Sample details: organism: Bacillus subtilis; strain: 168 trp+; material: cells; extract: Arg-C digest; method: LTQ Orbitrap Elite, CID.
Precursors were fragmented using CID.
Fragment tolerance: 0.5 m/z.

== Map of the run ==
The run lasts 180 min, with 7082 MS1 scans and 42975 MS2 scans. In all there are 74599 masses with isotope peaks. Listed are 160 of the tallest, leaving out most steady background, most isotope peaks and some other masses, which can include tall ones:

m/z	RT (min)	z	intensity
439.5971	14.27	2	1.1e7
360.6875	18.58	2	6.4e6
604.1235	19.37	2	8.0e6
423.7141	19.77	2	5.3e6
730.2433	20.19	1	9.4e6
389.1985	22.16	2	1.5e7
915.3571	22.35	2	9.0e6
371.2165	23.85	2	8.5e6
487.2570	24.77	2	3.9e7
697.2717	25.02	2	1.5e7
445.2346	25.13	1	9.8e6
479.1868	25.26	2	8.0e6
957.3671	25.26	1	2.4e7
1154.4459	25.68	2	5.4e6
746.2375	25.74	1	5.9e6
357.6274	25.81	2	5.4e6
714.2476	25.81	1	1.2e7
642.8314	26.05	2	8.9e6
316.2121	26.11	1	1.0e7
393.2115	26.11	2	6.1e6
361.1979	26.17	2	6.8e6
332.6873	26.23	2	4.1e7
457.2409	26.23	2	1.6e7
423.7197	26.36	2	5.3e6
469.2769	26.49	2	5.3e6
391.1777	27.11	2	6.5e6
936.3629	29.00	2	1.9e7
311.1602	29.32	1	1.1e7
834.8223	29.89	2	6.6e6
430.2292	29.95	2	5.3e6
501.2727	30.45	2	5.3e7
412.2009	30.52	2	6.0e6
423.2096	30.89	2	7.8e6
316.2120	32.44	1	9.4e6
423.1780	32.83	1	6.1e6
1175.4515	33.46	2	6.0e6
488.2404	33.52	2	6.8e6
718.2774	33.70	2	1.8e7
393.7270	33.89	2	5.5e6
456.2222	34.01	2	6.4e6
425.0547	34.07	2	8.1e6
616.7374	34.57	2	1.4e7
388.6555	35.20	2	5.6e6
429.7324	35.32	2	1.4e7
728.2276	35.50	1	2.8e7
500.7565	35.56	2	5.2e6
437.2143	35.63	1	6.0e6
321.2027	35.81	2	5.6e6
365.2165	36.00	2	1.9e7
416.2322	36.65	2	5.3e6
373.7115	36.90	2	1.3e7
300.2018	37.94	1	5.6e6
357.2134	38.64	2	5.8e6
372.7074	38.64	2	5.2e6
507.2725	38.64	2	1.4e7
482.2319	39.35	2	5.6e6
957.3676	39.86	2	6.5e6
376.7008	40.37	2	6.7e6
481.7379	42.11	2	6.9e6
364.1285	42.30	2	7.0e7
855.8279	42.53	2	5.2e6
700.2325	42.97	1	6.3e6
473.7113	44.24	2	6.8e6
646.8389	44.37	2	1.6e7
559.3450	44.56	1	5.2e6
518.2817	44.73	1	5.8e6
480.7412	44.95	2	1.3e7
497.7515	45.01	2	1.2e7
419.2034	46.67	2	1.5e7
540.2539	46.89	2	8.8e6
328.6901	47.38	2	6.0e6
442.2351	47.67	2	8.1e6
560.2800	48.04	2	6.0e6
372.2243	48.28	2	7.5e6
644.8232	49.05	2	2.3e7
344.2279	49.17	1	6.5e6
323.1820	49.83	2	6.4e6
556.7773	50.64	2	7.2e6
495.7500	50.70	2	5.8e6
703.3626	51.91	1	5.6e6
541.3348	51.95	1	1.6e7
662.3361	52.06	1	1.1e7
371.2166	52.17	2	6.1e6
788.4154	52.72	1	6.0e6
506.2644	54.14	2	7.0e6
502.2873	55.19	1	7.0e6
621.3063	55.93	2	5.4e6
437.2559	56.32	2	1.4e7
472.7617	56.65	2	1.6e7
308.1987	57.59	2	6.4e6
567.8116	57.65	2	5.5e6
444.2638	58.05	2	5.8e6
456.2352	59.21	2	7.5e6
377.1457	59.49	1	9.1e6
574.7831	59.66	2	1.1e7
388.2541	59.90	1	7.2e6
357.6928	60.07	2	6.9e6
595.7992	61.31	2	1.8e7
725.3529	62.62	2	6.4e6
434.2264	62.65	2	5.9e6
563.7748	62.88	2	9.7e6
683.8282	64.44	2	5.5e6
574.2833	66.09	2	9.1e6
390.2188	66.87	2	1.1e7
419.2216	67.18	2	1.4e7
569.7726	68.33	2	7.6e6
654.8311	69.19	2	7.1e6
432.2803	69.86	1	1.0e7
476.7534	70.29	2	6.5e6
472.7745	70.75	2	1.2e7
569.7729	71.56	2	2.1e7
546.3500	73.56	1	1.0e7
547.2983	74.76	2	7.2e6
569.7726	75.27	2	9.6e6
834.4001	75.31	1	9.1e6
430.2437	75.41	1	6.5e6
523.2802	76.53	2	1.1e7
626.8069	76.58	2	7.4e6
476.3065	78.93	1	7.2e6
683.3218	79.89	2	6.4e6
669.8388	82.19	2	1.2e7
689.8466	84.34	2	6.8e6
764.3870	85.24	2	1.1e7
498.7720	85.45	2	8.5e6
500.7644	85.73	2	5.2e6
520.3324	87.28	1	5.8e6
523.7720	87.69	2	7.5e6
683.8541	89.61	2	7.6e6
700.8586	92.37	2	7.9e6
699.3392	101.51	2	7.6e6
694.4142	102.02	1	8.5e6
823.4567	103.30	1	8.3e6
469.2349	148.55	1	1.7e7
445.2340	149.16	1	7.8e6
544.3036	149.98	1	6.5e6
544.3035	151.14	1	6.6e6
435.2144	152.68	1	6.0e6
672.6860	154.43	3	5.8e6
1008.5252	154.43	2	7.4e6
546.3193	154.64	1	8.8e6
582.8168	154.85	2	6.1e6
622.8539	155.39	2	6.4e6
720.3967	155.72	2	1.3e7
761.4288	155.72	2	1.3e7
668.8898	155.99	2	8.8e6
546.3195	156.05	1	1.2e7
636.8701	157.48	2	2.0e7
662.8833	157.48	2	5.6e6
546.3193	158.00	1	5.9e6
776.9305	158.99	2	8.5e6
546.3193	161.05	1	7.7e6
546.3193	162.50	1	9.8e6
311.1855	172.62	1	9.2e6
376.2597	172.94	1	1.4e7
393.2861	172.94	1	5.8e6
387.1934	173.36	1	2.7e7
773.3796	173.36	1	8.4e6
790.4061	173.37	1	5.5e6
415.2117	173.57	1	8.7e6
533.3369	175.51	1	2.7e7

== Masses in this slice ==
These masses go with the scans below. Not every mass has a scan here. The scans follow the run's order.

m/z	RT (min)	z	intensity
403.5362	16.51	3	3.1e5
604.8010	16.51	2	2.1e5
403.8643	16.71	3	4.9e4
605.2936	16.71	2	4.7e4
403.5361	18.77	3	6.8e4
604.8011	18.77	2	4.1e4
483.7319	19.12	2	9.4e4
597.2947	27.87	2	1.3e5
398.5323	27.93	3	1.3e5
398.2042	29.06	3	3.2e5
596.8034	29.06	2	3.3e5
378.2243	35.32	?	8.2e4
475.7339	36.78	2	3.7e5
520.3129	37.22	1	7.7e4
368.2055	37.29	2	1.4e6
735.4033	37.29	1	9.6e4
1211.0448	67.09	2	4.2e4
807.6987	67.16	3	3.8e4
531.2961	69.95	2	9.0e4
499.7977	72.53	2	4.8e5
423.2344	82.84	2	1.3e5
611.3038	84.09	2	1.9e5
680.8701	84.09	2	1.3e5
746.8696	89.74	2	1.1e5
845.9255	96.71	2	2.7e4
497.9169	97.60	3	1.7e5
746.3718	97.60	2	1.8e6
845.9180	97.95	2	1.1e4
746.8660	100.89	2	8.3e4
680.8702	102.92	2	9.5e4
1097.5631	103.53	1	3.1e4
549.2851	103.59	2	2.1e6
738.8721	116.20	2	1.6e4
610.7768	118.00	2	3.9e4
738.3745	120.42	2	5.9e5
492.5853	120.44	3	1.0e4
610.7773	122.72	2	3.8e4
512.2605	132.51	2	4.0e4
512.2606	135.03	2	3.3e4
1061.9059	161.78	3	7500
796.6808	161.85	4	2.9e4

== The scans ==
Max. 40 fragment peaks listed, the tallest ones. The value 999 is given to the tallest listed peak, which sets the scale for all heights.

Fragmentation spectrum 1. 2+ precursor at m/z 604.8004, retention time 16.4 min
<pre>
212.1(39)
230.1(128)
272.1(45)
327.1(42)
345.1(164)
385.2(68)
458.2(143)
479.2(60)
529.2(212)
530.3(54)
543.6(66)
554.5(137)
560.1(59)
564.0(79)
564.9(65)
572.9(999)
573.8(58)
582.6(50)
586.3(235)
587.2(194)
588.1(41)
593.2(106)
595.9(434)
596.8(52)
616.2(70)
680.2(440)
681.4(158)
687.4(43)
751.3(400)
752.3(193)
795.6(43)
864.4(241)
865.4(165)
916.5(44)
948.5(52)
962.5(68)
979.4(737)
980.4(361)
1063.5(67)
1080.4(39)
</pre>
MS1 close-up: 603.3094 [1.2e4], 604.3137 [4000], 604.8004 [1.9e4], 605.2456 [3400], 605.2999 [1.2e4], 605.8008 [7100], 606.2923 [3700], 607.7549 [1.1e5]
ID: TKDLASNAM[Oxidation]NK
Assignment confidence: 0.99
Other contenders: none close
Labelled peaks: 979.4: y9, 680.2: y6, 595.9: precursor-H2O^2+, 751.3: y7, 980.4: y9 isotope, 864.4: y8, 529.2: b5, 752.3: y7 isotope, 865.4: y8 isotope, 345.1: b3, 458.2: b4, 554.5: y10^2+, 230.1: b2, 593.2: y5, 616.2: b6, 962.5: y9-NH3, 479.2: y4, 530.3: b5 isotope, 948.5: b9, 327.1: b3-H2O, 212.1: b2-H2O

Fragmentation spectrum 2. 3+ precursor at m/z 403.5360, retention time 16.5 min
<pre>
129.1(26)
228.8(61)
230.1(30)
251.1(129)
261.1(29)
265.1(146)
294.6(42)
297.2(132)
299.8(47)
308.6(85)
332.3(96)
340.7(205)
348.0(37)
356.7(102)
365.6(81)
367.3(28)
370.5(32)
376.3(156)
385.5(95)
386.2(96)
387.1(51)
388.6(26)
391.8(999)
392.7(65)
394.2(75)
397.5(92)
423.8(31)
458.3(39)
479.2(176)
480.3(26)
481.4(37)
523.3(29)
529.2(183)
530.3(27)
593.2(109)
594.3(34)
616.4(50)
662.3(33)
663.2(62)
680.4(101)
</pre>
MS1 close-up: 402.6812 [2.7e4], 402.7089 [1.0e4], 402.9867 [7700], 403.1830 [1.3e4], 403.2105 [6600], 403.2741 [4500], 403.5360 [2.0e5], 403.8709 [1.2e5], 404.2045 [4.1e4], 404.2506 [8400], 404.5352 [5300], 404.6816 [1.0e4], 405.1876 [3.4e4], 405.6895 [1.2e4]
Same neutral mass as scan 1, in a different charge state and at about the same time. The peaks in common include that scan's b2, b4, b5, b6, y4, y5 and y6.
ID: TKDLASNAM[Oxidation]NK
Assignment confidence: 0.99
Other contenders: none close
Labelled peaks: 340.7: y6^2+, 529.2: b5, 479.2: y4, 376.3: y7^2+, 265.1: b5^2+, 297.2: y5^2+, 593.2: y5, 356.7: b7-H2O^2+, 680.4: y6, 397.5: precursor-H2O^3+, 308.6: b6^2+, 365.6: b7^2+, 616.4: b6, 458.3: b4, 594.3: y5 isotope, 230.1: b2, 261.1: y2, 530.3: b5 isotope, 480.3: y4 isotope, 129.1: y1-H2O

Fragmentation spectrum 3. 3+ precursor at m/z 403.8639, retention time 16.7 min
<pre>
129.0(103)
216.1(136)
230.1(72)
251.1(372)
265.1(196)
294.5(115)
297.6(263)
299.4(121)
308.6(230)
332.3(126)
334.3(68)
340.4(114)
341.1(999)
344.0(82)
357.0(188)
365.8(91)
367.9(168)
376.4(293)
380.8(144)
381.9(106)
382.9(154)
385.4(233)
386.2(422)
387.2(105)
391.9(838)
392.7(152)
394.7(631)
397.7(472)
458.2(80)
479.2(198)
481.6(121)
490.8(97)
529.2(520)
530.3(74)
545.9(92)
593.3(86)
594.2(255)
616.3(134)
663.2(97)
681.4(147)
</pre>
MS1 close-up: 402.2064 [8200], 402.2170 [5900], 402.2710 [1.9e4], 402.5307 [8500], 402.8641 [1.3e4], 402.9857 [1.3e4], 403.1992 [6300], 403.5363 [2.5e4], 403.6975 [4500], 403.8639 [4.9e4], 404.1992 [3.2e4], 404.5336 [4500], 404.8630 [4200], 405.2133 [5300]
Compared with scan 1, this peptide measures about 0.98 Da heavier. The peaks in common include that scan's b2, b4, b5, b6 and y4.
ID: TKDLASN[Deamidated]AM[Oxidation]NK
Assignment confidence: 0.75
Other contenders: TKDLASNAM[Oxidation]N[Deamidated]K 0.20
Localization is not certain.
Labelled peaks, taking the likeliest candidate: 341.1: y6^2+, 529.2: b5, 397.7: precursor-H2O^3+, 297.6: y5^2+, 594.2: y5, 308.6: b6^2+, 479.2: y4, 265.1: b5^2+, 681.4: y6, 616.3: b6, 490.8: y9^2+, 458.2: b4, 530.3: b5 isotope, 230.1: b2

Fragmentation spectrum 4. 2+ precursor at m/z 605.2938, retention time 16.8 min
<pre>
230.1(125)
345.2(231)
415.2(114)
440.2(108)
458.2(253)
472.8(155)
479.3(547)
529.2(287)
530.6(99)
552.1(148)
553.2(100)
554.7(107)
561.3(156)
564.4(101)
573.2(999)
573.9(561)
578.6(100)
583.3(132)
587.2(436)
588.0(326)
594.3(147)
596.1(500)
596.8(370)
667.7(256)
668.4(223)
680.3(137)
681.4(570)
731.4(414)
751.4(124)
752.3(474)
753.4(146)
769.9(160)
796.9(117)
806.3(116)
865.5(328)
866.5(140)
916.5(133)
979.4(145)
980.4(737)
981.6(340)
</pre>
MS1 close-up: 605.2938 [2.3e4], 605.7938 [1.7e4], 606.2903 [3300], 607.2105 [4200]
Compared with scan 1, the neutral mass is about 0.99 Da heavier. The peaks in common include that scan's b2, b3, b4, b5 and y4.
ID: TKDLASN[Deamidated]AM[Oxidation]NK
Assignment confidence: 0.98
Other contenders: none close
Labelled peaks: 980.4: y9, 681.4: y6, 479.3: y4, 596.1: precursor-H2O^2+, 752.3: y7, 731.4: b7, 981.6: y9 isotope, 865.5: y8, 529.2: b5, 458.2: b4, 345.2: b3, 594.3: y5, 753.4: y7 isotope, 866.5: y8 isotope, 230.1: b2, 440.2: b4-H2O

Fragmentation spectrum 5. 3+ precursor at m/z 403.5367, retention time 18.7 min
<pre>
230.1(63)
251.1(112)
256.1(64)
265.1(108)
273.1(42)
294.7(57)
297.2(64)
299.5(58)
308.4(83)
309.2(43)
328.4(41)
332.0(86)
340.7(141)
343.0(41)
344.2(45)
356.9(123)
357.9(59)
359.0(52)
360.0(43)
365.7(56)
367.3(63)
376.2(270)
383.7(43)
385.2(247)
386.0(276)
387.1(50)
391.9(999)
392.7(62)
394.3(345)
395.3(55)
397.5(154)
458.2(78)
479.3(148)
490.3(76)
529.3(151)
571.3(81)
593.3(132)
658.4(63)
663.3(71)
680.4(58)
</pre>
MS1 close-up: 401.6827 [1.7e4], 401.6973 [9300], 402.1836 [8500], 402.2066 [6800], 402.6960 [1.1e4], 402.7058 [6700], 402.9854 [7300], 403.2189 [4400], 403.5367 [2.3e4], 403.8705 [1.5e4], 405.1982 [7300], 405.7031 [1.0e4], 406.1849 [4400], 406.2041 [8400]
The same neutral mass as scan 1, in a different charge state, but 2 min later. Shared peaks include scan 1's b2, b4, b5, y4, y5 and y6.
ID: TKDLASNAM[Oxidation]NK
Assignment confidence: 0.98
Other contenders: none close
Labelled peaks: 376.2: y7^2+, 529.3: b5, 479.3: y4, 340.7: y6^2+, 593.3: y5, 356.9: b7-H2O^2+, 265.1: b5^2+, 458.2: b4, 490.3: y9^2+, 297.2: y5^2+, 230.1: b2, 680.4: y6, 365.7: b7^2+

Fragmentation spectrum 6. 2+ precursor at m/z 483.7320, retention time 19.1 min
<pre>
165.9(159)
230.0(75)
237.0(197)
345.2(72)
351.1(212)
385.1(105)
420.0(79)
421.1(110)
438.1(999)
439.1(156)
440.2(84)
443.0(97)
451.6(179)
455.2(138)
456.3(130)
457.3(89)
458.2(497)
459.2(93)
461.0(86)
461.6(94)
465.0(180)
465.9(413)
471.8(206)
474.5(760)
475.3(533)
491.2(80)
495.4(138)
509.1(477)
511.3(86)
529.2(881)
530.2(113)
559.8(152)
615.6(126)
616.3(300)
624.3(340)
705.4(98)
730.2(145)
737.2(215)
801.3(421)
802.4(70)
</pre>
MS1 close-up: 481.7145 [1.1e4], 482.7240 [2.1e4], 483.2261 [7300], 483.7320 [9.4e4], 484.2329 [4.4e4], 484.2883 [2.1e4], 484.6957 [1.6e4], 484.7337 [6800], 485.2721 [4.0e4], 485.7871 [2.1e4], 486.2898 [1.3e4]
Relative to scan 2, the neutral mass is about 242.14 Da lighter. Shared peaks include that scan's b2, b4, b5 and b6. Shifted by that mass: that scan's y4 to 237.0 (y2 here), y5 to 351.1 (y3 here), y6 to 438.1 (y4 here).
ID: TKDLASNAM[Oxidation]
Assignment confidence: 0.99
Other contenders: none close
Labelled peaks: 438.1: y4, 529.2: b5, 474.5: precursor-H2O^2+, 458.2: b4, 509.1: y5, 801.3: b8, 616.3: b6, 737.2: y7, 351.1: y3, 237.0: y2, 165.9: y1, 439.1: y4 isotope, 730.2: b7, 530.2: b5 isotope, 421.1: y4-NH3, 459.2: b4 isotope, 491.2: y5-H2O, 420.0: y4-H2O, 230.0: b2, 345.2: b3, 802.4: b8 isotope

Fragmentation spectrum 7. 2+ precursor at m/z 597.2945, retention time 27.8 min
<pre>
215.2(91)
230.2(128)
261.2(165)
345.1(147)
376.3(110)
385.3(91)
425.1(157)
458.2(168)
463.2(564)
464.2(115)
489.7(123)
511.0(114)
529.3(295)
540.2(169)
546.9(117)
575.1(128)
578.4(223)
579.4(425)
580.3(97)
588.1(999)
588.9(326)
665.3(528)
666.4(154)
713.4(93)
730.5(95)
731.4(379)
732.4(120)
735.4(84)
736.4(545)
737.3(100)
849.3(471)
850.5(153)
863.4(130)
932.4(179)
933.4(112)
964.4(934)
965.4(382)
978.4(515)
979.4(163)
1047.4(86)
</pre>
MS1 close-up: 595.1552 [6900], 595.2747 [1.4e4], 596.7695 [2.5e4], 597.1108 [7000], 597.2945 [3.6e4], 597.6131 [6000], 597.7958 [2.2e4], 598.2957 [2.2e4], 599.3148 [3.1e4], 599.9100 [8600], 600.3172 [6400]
Relative to scan 4, this peptide measures about 16.00 Da lighter. Shared peaks include that scan's b2, b3, b4, b5 and b7. Shifted by that mass: that scan's y4 to 463.2, y5 to 578.4, y6 to 665.3, y7 to 736.4, y8 to 849.3.
ID: TKDLASN[Deamidated]AMNK
Assignment confidence: 0.95
Other contenders: none close
Labelled peaks: 588.1: precursor-H2O^2+, 964.4: y9, 463.2: y4, 736.4: y7, 665.3: y6, 849.3: y8, 965.4: y9 isotope, 731.4: b7, 529.3: b5, 578.4: y5, 458.2: b4, 261.2: y2, 666.4: y6 isotope, 850.5: y8 isotope, 345.1: b3, 230.2: b2, 732.4: b7 isotope, 546.9: y10^2+, 464.2: y4 isotope, 737.3: y7 isotope, 713.4: b7-H2O, 1047.4: b10

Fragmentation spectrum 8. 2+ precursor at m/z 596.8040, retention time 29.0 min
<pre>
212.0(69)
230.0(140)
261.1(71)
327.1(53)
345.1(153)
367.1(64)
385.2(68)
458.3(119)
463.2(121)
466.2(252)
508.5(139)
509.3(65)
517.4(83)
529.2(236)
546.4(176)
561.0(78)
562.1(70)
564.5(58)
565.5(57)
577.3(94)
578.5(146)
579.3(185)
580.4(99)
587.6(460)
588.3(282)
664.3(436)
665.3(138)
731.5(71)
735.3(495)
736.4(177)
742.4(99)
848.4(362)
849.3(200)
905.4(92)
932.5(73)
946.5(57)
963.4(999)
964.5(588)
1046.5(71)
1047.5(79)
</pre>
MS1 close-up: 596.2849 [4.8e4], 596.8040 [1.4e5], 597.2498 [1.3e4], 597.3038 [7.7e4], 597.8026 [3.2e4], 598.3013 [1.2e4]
Compared with scan 7, the neutral mass is about 0.98 Da lighter. Recurring here: that scan's b2, b3, b4, b5, y2, y4 and y10^2+.
ID: TKDLASNAMNK
Assignment confidence: 0.99
Other contenders: none close
Labelled peaks: 963.4: y9, 964.5: y9 isotope, 735.3: y7, 587.6: precursor-H2O^2+, 664.3: y6, 848.4: y8, 529.2: b5, 849.3: y8 isotope, 736.4: y7 isotope, 546.4: y10^2+, 345.1: b3, 230.0: b2, 665.3: y6 isotope, 463.2: y4, 458.3: b4, 577.3: y5, 932.5: b9, 261.1: y2, 1046.5: b10, 212.0: b2-H2O, 946.5: y9-NH3, 327.1: b3-H2O

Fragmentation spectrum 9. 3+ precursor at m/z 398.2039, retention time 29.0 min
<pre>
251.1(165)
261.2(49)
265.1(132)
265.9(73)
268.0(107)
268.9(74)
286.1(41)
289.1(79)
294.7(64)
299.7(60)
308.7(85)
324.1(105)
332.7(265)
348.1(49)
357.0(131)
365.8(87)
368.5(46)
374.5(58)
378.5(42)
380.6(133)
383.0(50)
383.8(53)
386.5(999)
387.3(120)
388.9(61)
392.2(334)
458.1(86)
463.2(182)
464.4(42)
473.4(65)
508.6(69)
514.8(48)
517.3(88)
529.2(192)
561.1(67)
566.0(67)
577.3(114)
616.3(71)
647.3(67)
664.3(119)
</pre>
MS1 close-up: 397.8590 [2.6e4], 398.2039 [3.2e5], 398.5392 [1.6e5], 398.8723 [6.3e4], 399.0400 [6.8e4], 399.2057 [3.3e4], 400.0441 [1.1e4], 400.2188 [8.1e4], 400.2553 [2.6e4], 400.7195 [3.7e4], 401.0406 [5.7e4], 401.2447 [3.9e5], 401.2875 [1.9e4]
The same neutral mass as scan 8, in a different charge state and at about the same time. Recurring here: scan 8's b5, y2, y4, y5 and y6.
ID: TKDLASNAMNK
Assignment confidence: 0.99
Other contenders: none close
Labelled peaks: 392.2: y3, 332.7: y6^2+, 529.2: b5, 463.2: y4, 265.1: b5^2+, 664.3: y6, 577.3: y5, 365.8: b7^2+, 308.7: b6^2+, 289.1: y5^2+, 616.3: b6, 647.3: y6-NH3, 261.2: y2, 464.4: y4 isotope

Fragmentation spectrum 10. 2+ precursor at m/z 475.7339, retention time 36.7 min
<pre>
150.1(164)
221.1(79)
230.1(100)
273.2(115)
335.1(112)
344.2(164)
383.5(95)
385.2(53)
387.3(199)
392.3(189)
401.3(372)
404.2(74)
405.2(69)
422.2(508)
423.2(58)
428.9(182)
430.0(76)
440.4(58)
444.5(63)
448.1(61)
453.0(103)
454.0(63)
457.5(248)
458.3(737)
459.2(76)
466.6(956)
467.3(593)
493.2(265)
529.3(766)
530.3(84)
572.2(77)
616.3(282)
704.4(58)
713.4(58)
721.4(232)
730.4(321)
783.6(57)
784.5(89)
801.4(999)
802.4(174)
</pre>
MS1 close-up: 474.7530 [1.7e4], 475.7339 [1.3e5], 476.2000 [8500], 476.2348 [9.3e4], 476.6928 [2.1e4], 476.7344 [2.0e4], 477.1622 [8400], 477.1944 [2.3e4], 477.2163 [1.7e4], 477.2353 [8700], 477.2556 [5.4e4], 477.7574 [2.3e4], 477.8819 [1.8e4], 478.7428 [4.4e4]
Against scan 6, this peptide measures about 16.00 Da lighter. Shared peaks include that scan's b2, b4, b5, b6, b7 and b8. Moved by the same mass: that scan's y1 to 150.1, y2 to 221.1, y3 to 335.1, y4 to 422.2, y5 to 493.2.
ID: TKDLASNAM
Assignment confidence: 0.99
Other contenders: none close
Labelled peaks: 801.4: b8, 466.6: precursor-H2O^2+, 529.3: b5, 458.3: b4, 422.2: y4, 401.3: b8^2+, 730.4: b7, 616.3: b6, 493.2: y5, 721.4: y7, 802.4: b8 isotope, 150.1: y1, 335.1: y3, 230.1: b2, 784.5: b8-NH3, 530.3: b5 isotope, 221.1: y2, 459.2: b4 isotope, 404.2: y4-H2O, 440.4: b4-H2O, 713.4: b7-NH3, 423.2: y4 isotope, 704.4: y7-NH3

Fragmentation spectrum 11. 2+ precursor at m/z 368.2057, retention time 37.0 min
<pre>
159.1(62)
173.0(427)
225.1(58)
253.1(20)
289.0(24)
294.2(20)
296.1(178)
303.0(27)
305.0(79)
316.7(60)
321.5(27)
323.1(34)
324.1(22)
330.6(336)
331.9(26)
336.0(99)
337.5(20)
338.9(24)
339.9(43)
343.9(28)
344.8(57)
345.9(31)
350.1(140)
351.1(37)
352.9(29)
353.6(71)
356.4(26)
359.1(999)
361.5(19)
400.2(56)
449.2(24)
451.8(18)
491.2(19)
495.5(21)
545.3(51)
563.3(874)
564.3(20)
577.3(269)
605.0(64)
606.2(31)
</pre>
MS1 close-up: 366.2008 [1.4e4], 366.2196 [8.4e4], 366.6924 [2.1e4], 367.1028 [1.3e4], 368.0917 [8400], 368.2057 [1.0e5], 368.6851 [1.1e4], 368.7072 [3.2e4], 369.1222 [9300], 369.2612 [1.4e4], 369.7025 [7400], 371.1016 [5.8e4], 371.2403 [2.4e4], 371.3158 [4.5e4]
ID: GTKIYPG
Assignment confidence: 0.99
Other contenders: none close
Labelled peaks: 359.1: precursor-H2O^2+, 563.3: b5, 173.0: y2, 330.6: b6^2+ or y6-H2O^2+, 577.3: y5, 336.0: y3, 159.1: b2, 400.2: b4, 545.3: b5-H2O, 449.2: y4, 564.3: b5 isotope

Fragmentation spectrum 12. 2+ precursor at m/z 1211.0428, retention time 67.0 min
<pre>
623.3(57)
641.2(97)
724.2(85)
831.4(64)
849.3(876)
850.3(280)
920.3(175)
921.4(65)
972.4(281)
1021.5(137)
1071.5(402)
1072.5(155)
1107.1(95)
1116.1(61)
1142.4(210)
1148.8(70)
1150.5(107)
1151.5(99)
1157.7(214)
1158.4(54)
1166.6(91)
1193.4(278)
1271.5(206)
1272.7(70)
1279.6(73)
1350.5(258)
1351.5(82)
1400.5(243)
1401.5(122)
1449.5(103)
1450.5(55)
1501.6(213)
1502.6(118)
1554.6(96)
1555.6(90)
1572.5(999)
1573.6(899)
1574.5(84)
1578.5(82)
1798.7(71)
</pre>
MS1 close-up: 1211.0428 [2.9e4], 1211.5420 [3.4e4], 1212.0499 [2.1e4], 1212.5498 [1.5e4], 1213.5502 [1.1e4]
ID: AKQGEEEAEVAEETAPETETTTA
Assignment confidence: 0.99
Other contenders: none close
Labelled peaks: 1572.5: b15, 1573.6: b15 isotope, 849.3: y8, 1071.5: b10, 972.4: b9, 850.3: y8 isotope, 1350.5: y13, 1400.5: b13, 1501.6: b14, 1142.4: b11, 1271.5: b12, 920.3: y9, 1072.5: b10 isotope, 1021.5: y10, 1401.5: b13 isotope, 1502.6: b14 isotope, 1150.5: y11, 1449.5: y14, 1554.6: b15-H2O, 1166.6: b22^2+ or y22-H2O^2+, 1578.5: y15, 1351.5: y13 isotope, 1279.6: y12, 1798.7: b17, 1272.7: b12 isotope, 921.4: y9 isotope, 831.4: y8-H2O, 1116.1: b21^2+, 623.3: y6, 1450.5: y14 isotope

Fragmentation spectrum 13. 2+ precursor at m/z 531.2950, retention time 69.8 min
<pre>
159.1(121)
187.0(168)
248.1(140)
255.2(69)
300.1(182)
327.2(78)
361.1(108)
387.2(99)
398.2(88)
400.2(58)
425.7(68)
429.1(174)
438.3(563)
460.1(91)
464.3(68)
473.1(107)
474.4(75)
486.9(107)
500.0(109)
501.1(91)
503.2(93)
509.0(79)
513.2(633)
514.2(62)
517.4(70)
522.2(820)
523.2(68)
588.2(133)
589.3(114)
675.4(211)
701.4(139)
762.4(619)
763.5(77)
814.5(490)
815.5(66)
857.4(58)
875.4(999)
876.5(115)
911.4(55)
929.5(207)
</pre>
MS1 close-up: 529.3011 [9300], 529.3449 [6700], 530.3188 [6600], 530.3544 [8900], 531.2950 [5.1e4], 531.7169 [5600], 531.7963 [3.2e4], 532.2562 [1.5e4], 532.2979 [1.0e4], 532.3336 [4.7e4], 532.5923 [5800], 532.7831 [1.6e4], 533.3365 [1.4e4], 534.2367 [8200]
ID: SVLSSKVIDN
Assignment confidence: 0.99
Other contenders: none close
Labelled peaks: 875.4: y8, 522.2: precursor-H2O^2+, 762.4: y7, 438.3: y8^2+, 814.5: b8, 675.4: y6, 929.5: b9, 300.1: b3, 187.0: b2, 248.1: y2, 701.4: b7, 588.2: y5, 159.1: a2, 876.5: y8 isotope, 361.1: y3, 387.2: b4, 460.1: y4, 763.5: y7 isotope, 815.5: b8 isotope, 857.4: y8-H2O, 911.4: b9-H2O

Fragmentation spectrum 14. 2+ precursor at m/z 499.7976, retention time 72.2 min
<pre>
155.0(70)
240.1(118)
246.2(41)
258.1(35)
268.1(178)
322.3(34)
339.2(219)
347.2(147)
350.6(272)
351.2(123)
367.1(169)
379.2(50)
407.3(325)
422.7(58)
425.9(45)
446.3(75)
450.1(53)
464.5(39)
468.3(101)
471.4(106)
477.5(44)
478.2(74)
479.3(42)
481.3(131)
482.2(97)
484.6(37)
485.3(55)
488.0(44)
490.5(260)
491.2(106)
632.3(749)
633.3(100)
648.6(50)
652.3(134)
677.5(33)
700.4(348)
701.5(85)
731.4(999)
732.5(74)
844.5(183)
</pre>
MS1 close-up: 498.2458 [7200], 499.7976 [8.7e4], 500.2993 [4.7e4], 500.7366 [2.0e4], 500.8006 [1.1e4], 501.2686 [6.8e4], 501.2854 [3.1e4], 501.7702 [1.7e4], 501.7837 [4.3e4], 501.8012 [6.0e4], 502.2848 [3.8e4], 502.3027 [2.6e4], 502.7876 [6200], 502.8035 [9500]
ID: GPIVEGVTVK
Assignment confidence: 0.99
Other contenders: none close
Labelled peaks: 731.4: y7, 632.3: y6, 339.2: a4, 844.5: y8, 268.1: b3, 367.1: b4, 347.2: y3, 652.3: b7, 240.1: a3, 471.4: y9^2+, 633.3: y6 isotope, 446.3: y4, 478.2: b5-H2O, 732.5: y7 isotope, 155.0: b2, 422.7: y8^2+, 485.3: y5-H2O, 246.2: y2

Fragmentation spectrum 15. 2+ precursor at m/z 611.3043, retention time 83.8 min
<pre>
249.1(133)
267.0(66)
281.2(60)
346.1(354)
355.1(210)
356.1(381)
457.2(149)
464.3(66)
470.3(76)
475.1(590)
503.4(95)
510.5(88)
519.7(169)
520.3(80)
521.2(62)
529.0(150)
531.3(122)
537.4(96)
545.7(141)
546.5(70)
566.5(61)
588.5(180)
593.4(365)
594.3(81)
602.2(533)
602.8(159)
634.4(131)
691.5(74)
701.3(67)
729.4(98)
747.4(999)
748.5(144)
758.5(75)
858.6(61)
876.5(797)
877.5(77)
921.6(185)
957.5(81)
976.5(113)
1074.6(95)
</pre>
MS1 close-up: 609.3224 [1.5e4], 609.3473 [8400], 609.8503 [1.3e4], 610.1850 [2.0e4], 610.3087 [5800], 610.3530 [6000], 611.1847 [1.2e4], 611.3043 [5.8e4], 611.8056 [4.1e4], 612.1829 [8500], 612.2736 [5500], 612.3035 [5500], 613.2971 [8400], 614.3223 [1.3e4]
ID: DGKYGLIEPTE
Assignment confidence: 0.99
Other contenders: none close
Labelled peaks: 747.4: b7, 876.5: b8, 475.1: y4, 602.2: precursor-H2O^2+, 346.1: y3, 921.6: y8, 588.5: y5, 457.2: y4-H2O, 748.5: b7 isotope, 249.1: y2, 634.4: b6, 729.4: b7-H2O, 1074.6: b10, 877.5: b8 isotope, 758.5: y7, 701.3: y6, 464.3: b4, 521.2: b5, 858.6: b8-H2O

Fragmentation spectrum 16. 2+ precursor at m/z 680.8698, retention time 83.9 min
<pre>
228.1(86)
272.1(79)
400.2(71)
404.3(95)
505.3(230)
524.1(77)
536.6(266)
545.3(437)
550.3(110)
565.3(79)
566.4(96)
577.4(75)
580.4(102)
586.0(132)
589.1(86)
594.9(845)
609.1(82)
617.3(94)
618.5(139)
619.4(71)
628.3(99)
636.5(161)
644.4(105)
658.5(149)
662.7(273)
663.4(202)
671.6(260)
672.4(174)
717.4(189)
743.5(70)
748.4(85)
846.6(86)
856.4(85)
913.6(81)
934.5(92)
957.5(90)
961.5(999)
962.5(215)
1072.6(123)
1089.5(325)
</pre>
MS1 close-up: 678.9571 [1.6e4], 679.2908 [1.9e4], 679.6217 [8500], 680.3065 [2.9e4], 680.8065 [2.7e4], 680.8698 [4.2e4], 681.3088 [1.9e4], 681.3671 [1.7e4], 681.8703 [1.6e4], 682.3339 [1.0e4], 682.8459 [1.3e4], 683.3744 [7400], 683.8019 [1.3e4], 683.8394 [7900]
ID: TAVQDEVITSLGK
Assignment confidence: 0.99
Other contenders: none close
Labelled peaks: 961.5: y9, 594.9: y11^2+, 545.3: y10^2+, 1089.5: y10, 505.3: y5, 962.5: y9 isotope, 717.4: y7, 618.5: y6, 1072.6: y10-NH3, 644.4: b6, 404.3: y4, 957.5: b9, 846.6: y8, 856.4: b8, 272.1: b3, 619.4: y6 isotope, 400.2: b4, 743.5: b7

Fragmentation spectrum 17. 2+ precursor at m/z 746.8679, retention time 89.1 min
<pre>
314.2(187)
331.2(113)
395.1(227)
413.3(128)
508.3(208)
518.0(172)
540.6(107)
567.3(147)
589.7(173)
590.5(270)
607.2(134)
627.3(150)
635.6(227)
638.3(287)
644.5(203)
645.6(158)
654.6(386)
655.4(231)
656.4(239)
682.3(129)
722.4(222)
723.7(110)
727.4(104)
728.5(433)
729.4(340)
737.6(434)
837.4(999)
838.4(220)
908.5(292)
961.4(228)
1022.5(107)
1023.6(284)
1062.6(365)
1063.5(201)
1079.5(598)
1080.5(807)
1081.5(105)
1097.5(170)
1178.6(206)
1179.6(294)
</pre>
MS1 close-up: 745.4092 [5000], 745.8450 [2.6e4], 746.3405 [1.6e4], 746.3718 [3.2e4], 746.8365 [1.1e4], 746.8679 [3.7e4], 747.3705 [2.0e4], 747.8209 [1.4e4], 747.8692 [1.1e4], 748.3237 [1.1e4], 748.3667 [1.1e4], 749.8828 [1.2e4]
ID: ALEVGNADDVLTM[Oxidation]K isolated at M+1
Assignment confidence: 0.80
Other contenders: ALEVGN[Deamidated]ADDVLTM[Oxidation]K 0.10
The extra dalton could be deamidation or an isotope peak.
Labelled peaks, taking the likeliest candidate: 837.4: y7, 1079.5: y10, 737.6: precursor-H2O^2+, 654.6: y12^2+, 908.5: y8, 638.3: b7-NH3, 395.1: y3, 722.4: y6, 838.4: y7 isotope, 508.3: y4, 1178.6: y11, 314.2: b3, 1097.5: b11, 567.3: b6-NH3, 413.3: b4, 540.6: y10^2+, 1022.5: y9

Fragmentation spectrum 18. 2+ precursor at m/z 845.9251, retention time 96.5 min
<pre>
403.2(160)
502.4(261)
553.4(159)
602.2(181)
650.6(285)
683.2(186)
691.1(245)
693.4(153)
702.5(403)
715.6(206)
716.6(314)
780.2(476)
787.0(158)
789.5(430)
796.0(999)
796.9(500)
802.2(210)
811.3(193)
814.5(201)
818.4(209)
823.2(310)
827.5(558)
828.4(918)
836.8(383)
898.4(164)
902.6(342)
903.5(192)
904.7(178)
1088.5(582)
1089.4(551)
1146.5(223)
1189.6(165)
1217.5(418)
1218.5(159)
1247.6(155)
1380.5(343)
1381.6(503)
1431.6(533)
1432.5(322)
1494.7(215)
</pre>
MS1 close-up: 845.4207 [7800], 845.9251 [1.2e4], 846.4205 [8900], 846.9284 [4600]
ID: VPLYEGENSAQ[Deamidated]VLDR
Assignment confidence: 0.85
Other contenders: none close
Labelled peaks: 1381.6: y12, 789.5: y7, 702.5: y6, 836.8: precursor-H2O^2+, 902.6: b8, 502.4: y4, 1494.7: y13, 602.2: b5, 1189.6: b11, 403.2: y3

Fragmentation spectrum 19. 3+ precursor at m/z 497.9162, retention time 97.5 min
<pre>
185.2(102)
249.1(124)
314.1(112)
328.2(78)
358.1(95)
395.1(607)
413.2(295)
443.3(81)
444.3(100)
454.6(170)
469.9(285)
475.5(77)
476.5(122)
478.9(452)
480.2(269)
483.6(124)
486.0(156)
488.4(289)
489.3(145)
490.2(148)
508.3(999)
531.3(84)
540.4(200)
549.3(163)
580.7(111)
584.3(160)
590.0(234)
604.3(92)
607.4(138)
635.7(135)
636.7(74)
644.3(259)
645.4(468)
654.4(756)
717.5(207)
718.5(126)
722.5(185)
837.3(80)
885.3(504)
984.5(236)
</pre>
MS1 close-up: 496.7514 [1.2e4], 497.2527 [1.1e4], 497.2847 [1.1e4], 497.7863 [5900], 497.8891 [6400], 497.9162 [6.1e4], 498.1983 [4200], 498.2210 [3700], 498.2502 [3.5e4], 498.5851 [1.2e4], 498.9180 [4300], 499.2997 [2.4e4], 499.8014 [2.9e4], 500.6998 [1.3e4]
ID: ALEVGNADDVLTM[Oxidation]K
Assignment confidence: 0.99
Other contenders: none close
Labelled peaks: 508.3: y4, 654.4: y12^2+, 395.1: y3, 885.3: b9, 645.4: y12-H2O^2+, 413.2: b4, 984.5: b10, 590.0: y11^2+, 540.4: y10^2+ or b11-H2O^2+, 722.5: y6, 454.6: y8^2+, 549.3: b11^2+, 584.3: b6, 490.2: y4-H2O, 607.4: y5, 314.1: b3, 185.2: b2, 531.3: y10-H2O^2+, 443.3: b9^2+, 837.3: y7, 328.2: b7^2+

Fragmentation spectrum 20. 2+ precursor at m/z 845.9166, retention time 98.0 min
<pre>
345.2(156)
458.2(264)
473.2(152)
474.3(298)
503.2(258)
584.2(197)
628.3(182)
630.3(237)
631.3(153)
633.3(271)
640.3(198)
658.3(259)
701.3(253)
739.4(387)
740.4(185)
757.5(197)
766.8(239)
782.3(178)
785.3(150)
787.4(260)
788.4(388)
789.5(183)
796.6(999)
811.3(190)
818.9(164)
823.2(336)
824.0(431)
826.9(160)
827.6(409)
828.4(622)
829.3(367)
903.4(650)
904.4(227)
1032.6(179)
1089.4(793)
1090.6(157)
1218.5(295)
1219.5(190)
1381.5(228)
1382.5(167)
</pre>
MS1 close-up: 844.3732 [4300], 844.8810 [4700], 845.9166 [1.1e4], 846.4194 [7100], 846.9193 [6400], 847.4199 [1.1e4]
ID: VPLYEGEN[Deamidated]SAQVLDR
Assignment confidence: 0.65
Other contenders: VPLYEGENSAQ[Deamidated]VLDR 0.15
Localization is not certain.
Labelled peaks, taking the likeliest candidate: 796.6: y14^2+, 1089.4: y10, 903.4: y8, 788.4: y7, 1218.5: y11, 787.4: y14-H2O^2+, 701.3: y6, 630.3: y5, 1381.5: y12, 904.4: y8 isotope, 584.2: b5-H2O, 1219.5: y11 isotope, 789.5: y7 isotope, 1382.5: y12 isotope, 1090.6: y10 isotope, 473.2: b4

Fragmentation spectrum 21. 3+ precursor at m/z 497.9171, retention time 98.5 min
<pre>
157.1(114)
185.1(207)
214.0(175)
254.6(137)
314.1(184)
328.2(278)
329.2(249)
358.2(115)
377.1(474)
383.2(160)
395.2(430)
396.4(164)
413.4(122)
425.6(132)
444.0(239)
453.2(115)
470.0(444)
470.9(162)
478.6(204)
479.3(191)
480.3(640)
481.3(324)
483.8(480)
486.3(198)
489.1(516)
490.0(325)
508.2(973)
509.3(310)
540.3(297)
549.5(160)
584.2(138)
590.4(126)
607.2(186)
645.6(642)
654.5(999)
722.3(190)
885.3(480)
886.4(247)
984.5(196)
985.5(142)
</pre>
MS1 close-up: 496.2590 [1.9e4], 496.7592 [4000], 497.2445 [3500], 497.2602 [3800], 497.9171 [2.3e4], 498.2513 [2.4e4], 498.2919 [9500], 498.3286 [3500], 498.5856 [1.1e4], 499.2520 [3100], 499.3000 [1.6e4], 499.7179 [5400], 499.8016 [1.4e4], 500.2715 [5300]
The same precursor as scan 19. Shared peaks include scan 19's b9, b10, b11^2+, y3, y4, y5, y6 and y12^2+.
ID: ALEVGNADDVLTM[Oxidation]K
Assignment confidence: 0.99
Other contenders: none close
Labelled peaks: 654.5: y12^2+, 508.2: y4, 885.3: b9, 483.8: b10-H2O^2+, 470.0: b5, 395.2: y3, 509.3: y4 isotope, 540.3: y10^2+ or b11-H2O^2+, 328.2: b7^2+, 886.4: b9 isotope, 185.1: b2, 984.5: b10, 722.3: y6, 607.2: y5, 314.1: b3, 396.4: y3 isotope, 470.9: b5 isotope, 549.5: b11^2+, 985.5: b10 isotope, 584.2: b6, 254.6: y4^2+, 413.4: b4, 157.1: a2

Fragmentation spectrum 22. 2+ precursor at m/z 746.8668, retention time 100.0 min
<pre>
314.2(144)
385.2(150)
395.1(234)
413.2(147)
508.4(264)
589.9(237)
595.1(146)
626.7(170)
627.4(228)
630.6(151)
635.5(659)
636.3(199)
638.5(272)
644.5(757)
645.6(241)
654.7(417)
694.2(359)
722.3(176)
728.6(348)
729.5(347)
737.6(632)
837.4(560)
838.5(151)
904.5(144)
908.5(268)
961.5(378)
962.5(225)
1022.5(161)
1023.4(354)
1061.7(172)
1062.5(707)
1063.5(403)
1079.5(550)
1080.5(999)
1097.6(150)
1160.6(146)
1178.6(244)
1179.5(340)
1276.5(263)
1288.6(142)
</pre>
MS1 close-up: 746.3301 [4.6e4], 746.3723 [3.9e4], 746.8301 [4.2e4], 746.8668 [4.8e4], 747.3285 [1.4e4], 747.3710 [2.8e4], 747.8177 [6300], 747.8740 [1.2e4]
ID: ALEVGNADDVLTM[Oxidation]K isolated at M+1
Assignment confidence: 0.75
Other contenders: ALEVGN[Deamidated]ADDVLTM[Oxidation]K 0.15
The extra dalton could be deamidation or an isotope peak.
Labelled peaks, taking the likeliest candidate: 1080.5: b11-NH3, 1062.5: y10-NH3, 737.6: precursor-H2O^2+, 837.4: y7, 1079.5: y10, 654.7: y12^2+, 1063.5: y10-NH3 isotope, 908.5: y8, 508.4: y4, 1178.6: y11, 589.9: y11^2+, 395.1: y3, 627.4: a7, 722.3: y6, 1022.5: y9, 838.5: y7 isotope, 1097.6: b11, 413.2: b4, 1160.6: y11-H2O, 314.2: b3

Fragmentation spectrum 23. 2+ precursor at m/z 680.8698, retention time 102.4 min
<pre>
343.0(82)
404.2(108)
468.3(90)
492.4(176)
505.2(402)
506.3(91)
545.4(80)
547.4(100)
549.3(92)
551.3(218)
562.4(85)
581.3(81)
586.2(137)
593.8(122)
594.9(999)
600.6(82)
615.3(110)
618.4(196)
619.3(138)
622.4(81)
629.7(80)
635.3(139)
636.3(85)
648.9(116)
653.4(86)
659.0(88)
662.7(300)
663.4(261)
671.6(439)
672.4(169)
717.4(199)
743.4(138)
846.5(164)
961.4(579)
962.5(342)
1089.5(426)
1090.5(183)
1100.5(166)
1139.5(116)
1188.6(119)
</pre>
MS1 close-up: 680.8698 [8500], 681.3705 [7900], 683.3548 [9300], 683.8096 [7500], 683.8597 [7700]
Same precursor as scan 16, but 19 min later. The peaks in common include scan 16's y5, y6, y7, y8, y9, y10, y10^2+ and y11^2+.
ID: TAVQDEVITSLGK
Assignment confidence: 0.99
Other contenders: none close
Labelled peaks: 594.9: y11^2+, 961.4: y9, 671.6: precursor-H2O^2+, 1089.5: y10, 505.2: y5, 962.5: y9 isotope, 717.4: y7, 618.4: y6, 1090.5: y10 isotope, 846.5: y8, 743.4: b7, 1188.6: y11, 1139.5: b11-H2O, 404.2: y4, 506.3: y5 isotope, 545.4: y10^2+

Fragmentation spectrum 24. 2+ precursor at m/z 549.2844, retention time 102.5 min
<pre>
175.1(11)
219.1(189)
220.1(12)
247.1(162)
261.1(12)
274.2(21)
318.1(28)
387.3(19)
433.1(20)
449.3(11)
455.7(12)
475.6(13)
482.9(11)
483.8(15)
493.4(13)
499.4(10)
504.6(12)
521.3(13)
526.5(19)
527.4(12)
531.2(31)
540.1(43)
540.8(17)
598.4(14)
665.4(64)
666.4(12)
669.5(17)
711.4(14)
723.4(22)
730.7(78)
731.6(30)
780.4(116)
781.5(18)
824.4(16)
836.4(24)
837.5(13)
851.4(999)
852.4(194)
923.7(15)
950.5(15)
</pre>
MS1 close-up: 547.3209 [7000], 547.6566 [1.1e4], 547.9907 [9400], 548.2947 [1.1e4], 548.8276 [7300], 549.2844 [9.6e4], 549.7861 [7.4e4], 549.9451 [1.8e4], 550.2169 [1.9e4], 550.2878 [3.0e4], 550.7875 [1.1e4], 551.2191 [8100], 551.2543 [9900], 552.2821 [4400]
ID: FVADDYLVR
Assignment confidence: 0.99
Other contenders: none close
Labelled peaks: 851.4: y7, 852.4: y7 isotope, 219.1: a2, 247.1: b2, 780.4: y6, 665.4: y5, 540.1: precursor-H2O^2+, 531.2: b5-NH3, 318.1: b3, 274.2: y2, 433.1: b4, 387.3: y3, 781.5: y6 isotope, 824.4: b7, 666.4: y5 isotope

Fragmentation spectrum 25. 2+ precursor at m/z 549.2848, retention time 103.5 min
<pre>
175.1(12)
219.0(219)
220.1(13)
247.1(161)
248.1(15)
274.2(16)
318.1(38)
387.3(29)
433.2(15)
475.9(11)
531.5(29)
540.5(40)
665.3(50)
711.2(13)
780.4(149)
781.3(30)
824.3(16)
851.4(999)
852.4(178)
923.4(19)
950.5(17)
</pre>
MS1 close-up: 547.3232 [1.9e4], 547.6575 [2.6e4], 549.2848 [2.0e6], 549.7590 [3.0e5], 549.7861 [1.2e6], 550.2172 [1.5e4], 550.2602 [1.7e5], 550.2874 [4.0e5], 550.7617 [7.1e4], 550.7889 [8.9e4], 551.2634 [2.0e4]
Same precursor as scan 24. The peaks in common include that scan's b2, b3, b4, y2, y3, y5, y6 and y7.
ID: FVADDYLVR
Assignment confidence: 0.99
Other contenders: none close
Labelled peaks: 851.4: y7, 219.0: a2, 852.4: y7 isotope, 247.1: b2, 780.4: y6, 665.3: y5, 540.5: precursor-H2O^2+, 318.1: b3, 781.3: y6 isotope, 387.3: y3, 923.4: b8, 274.2: y2, 433.2: b4, 711.2: b6, 175.1: y1

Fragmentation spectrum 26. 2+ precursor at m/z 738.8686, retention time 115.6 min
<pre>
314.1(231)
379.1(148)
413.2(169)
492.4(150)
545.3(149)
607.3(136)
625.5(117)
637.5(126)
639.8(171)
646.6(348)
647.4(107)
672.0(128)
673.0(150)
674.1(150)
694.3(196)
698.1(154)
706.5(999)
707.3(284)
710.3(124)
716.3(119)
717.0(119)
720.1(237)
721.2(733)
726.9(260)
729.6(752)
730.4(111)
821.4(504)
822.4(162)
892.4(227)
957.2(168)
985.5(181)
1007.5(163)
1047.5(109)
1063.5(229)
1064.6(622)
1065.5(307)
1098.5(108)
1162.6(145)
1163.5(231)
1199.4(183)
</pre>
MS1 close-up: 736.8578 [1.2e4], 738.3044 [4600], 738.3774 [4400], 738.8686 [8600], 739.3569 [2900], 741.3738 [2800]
Against scan 19, this peptide measures about 15.00 Da lighter. The peaks in common include that scan's b3 and b4. Shifted by that mass, divided by the ion's charge: scan 19's y12^2+ to 646.6.
ID: ALEVGN[Deamidated]ADDVLTMK
Assignment confidence: 0.98
Other contenders: none close
Labelled peaks: 706.5: y6, 729.6: precursor-H2O^2+, 1064.6: y10, 821.4: y7, 646.6: y12^2+, 1065.5: y10 isotope, 707.3: y6 isotope, 1163.5: y11, 314.1: b3, 892.4: y8, 1199.4: b12, 985.5: b10, 413.2: b4, 1007.5: y9, 822.4: y7 isotope, 492.4: y4, 379.1: y3, 1047.5: y10-NH3, 1098.5: b11

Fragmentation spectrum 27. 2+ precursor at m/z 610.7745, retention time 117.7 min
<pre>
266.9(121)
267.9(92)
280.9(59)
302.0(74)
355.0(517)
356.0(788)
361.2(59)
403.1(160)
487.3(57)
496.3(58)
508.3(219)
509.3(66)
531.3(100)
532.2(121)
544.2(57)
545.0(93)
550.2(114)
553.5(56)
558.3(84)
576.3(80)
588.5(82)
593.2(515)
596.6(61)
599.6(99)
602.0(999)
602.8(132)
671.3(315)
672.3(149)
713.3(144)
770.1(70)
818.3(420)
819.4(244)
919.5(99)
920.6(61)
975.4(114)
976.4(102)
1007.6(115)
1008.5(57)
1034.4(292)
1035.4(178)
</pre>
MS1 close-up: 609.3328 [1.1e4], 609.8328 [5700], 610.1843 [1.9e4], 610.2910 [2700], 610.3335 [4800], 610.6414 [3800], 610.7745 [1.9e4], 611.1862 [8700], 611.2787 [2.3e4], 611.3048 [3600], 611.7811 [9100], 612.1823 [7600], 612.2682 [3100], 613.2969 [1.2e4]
ID: DADTFYFDVK
Assignment confidence: 0.99
Other contenders: none close
Labelled peaks: 602.0: precursor-H2O^2+, 818.3: y6, 671.3: y5, 1034.4: y8, 819.4: y6 isotope, 508.3: y4, 1035.4: y8 isotope, 403.1: b4, 672.3: y5 isotope, 713.3: b6, 532.2: b5-H2O, 550.2: b5, 975.4: b8, 919.5: y7, 302.0: b3, 509.3: y4 isotope, 920.6: y7 isotope, 361.2: y3, 544.2: y9-H2O^2+, 553.5: y9^2+

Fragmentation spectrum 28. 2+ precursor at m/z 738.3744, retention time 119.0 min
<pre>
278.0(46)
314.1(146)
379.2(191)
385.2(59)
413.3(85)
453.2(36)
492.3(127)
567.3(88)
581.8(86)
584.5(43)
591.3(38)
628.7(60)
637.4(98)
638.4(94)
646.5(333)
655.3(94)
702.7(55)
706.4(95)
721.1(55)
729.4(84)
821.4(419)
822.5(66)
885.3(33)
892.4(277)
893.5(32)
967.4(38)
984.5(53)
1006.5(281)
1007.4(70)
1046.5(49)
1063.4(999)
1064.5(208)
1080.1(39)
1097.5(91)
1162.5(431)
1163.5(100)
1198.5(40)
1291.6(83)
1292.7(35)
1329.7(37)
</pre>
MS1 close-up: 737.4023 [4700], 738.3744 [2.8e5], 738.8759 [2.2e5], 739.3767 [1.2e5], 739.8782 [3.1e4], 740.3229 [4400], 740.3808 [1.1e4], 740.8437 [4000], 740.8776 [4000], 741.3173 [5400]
Relative to scan 26, this peptide measures about 0.99 Da lighter. Recurring here: scan 26's b3, b4, y3, y4, y6, y7, y8 and y12^2+.
ID: ALEVGNADDVLTMK
Assignment confidence: 0.99
Other contenders: none close
Labelled peaks: 1063.4: y10, 1162.5: y11, 821.4: y7, 646.5: y12^2+, 1006.5: y9, 892.4: y8, 1064.5: y10 isotope, 379.2: y3, 314.1: b3, 492.3: y4, 1163.5: y11 isotope, 637.4: b7-H2O or y12-H2O^2+, 706.4: y6, 655.3: b7, 1097.5: b11, 567.3: b6-NH3, 581.8: y11^2+, 413.3: b4, 729.4: precursor-H2O^2+, 1291.6: y12, 1007.4: y9 isotope, 822.5: y7 isotope, 385.2: a4, 984.5: b10, 1046.5: y10-NH3, 278.0: y2, 584.5: b6, 1198.5: b12, 591.3: y5, 967.4: b10-NH3, 1329.7: b13, 453.2: b5-NH3, 1292.7: y12 isotope, 885.3: b9, 893.5: y8 isotope

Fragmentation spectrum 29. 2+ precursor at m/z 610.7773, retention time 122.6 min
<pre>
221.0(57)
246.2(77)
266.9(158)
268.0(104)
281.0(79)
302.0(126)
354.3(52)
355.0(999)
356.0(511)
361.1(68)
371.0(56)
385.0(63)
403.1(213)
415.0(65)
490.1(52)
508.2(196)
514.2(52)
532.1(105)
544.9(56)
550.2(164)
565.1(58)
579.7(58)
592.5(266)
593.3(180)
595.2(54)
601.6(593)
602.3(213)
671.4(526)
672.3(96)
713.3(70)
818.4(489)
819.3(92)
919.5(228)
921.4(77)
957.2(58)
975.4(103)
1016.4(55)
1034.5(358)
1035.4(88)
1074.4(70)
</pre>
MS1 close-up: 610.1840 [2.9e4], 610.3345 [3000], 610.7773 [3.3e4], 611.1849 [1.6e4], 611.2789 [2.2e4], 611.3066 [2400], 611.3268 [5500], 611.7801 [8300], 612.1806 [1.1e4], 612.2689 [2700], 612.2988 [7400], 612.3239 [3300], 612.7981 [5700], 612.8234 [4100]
Same precursor as scan 27, but 5 min later. The peaks in common include that scan's b6, b8, y3, y4, y5, y6, y7 and y8.
ID: DADTFYFDVK
Assignment confidence: 0.99
Other contenders: none close
Labelled peaks: 601.6: precursor-H2O^2+, 671.4: y5, 818.4: y6, 1034.5: y8, 919.5: y7, 403.1: b4, 508.2: y4, 550.2: b5, 302.0: b3, 532.1: b5-H2O, 975.4: b8, 672.3: y5 isotope, 819.3: y6 isotope, 1035.4: y8 isotope, 246.2: y2, 713.3: b6, 1074.4: b9, 361.1: y3, 385.0: b4-H2O, 957.2: b8-H2O, 1016.4: y8-H2O

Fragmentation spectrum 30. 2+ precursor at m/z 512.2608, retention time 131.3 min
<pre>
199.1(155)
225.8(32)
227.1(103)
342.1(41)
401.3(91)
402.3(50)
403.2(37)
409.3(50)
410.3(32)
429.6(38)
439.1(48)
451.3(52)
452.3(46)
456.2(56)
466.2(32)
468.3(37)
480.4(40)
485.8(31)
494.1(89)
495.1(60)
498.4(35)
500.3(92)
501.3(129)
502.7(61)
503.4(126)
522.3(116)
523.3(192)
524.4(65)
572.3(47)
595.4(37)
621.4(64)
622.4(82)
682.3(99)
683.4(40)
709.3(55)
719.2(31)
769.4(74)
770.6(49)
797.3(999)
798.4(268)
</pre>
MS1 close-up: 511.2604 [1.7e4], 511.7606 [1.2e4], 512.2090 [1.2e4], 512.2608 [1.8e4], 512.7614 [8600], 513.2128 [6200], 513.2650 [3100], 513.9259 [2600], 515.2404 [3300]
ID: LLDSWFDK
Assignment confidence: 0.99
Other contenders: none close
Labelled peaks: 797.3: y6, 798.4: y6 isotope, 199.1: a2, 503.4: precursor-H2O^2+, 227.1: b2, 682.3: y5, 401.3: a4, 409.3: y3, 683.4: y5 isotope, 595.4: y4

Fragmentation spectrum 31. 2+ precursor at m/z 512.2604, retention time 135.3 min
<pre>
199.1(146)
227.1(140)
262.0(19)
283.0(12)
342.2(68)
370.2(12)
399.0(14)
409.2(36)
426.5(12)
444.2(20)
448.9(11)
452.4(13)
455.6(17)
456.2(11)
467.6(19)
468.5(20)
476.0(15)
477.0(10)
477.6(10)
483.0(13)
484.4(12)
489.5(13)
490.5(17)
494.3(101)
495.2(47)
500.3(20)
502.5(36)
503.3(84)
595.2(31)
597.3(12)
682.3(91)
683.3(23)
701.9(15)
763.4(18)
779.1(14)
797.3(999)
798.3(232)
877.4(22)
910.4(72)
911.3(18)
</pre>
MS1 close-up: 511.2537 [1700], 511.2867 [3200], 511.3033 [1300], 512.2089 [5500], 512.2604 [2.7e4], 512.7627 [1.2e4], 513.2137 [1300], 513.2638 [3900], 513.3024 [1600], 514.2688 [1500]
Same precursor as scan 30, but 4 min later. The peaks in common include scan 30's b2, y3, y4, y5 and y6.
ID: LLDSWFDK
Assignment confidence: 0.99
Other contenders: none close
Labelled peaks: 797.3: y6, 798.3: y6 isotope, 199.1: a2, 227.1: b2, 682.3: y5, 503.3: precursor-H2O^2+, 910.4: y7, 342.2: b3, 409.2: y3, 595.2: y4, 683.3: y5 isotope, 877.4: b7, 911.3: y7 isotope

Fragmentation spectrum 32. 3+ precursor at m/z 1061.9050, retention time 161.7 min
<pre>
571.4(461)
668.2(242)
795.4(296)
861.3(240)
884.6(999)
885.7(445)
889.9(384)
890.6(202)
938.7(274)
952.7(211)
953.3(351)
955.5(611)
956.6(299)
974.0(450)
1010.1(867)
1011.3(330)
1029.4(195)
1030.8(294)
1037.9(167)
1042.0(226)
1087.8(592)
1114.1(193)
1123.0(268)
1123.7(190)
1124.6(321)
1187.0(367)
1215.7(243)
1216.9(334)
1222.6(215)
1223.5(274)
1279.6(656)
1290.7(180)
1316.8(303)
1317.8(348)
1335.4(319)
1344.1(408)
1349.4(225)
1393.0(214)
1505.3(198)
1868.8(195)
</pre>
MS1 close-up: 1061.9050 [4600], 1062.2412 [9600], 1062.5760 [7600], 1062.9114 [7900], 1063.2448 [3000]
ID: GVGDAVQNAKAIDSAVEELTFIAGQKPVVTR
Assignment confidence: 0.90
Other contenders: none close
Labelled peaks: 884.6: y8, 1010.1: y29^3+, 1279.6: y24^2+, 955.5: y9, 571.4: y5, 885.7: y8 isotope, 1187.0: y22^2+, 1124.6: b12, 1316.8: y12, 956.6: y9 isotope, 795.4: b9-NH3, 1030.8: y19^2+, 1123.0: y21^2+, 1215.7: y11, 1222.6: y23^2+ or b13-NH3, 1393.0: y26^2+, 952.7: y27^3+, 1505.3: b30^2+ or y29-H2O^2+, 1114.1: y21-NH3^2+ or y21-H2O^2+

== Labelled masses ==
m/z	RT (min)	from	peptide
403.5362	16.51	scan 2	TKDLASNAM[Oxidation]NK
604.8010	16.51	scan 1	TKDLASNAM[Oxidation]NK
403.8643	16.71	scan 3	TKDLASN[Deamidated]AM[Oxidation]NK (site uncertain)
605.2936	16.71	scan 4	TKDLASN[Deamidated]AM[Oxidation]NK
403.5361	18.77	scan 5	TKDLASNAM[Oxidation]NK
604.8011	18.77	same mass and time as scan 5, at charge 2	TKDLASNAM[Oxidation]NK
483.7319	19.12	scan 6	TKDLASNAM[Oxidation]
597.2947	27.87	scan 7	TKDLASN[Deamidated]AMNK
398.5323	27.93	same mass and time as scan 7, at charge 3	TKDLASN[Deamidated]AMNK
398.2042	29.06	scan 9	TKDLASNAMNK
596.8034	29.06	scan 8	TKDLASNAMNK
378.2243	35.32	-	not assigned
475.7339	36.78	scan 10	TKDLASNAM
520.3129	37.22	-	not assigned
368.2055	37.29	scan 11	GTKIYPG
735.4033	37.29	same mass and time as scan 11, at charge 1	GTKIYPG
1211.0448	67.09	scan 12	AKQGEEEAEVAEETAPETETTTA
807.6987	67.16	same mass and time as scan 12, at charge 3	AKQGEEEAEVAEETAPETETTTA
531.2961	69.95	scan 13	SVLSSKVIDN
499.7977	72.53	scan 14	GPIVEGVTVK
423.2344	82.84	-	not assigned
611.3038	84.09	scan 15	DGKYGLIEPTE
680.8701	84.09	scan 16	TAVQDEVITSLGK
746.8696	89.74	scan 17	ALEVGNADDVLTM[Oxidation]K isolated at M+1 (uncertain)
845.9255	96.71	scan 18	VPLYEGENSAQ[Deamidated]VLDR
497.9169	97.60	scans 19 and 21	ALEVGNADDVLTM[Oxidation]K
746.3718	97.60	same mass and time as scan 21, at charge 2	ALEVGNADDVLTM[Oxidation]K
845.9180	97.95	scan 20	VPLYEGEN[Deamidated]SAQVLDR (uncertain)
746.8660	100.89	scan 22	ALEVGNADDVLTM[Oxidation]K isolated at M+1 (uncertain)
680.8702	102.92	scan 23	TAVQDEVITSLGK
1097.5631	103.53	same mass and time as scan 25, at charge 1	FVADDYLVR
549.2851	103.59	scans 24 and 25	FVADDYLVR
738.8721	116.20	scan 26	ALEVGN[Deamidated]ADDVLTMK
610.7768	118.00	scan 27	DADTFYFDVK
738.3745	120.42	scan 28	ALEVGNADDVLTMK
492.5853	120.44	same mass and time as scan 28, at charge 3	ALEVGNADDVLTMK
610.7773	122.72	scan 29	DADTFYFDVK
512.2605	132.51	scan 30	LLDSWFDK
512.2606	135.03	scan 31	LLDSWFDK
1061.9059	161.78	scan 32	GVGDAVQNAKAIDSAVEELTFIAGQKPVVTR
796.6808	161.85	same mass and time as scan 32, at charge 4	GVGDAVQNAKAIDSAVEELTFIAGQKPVVTR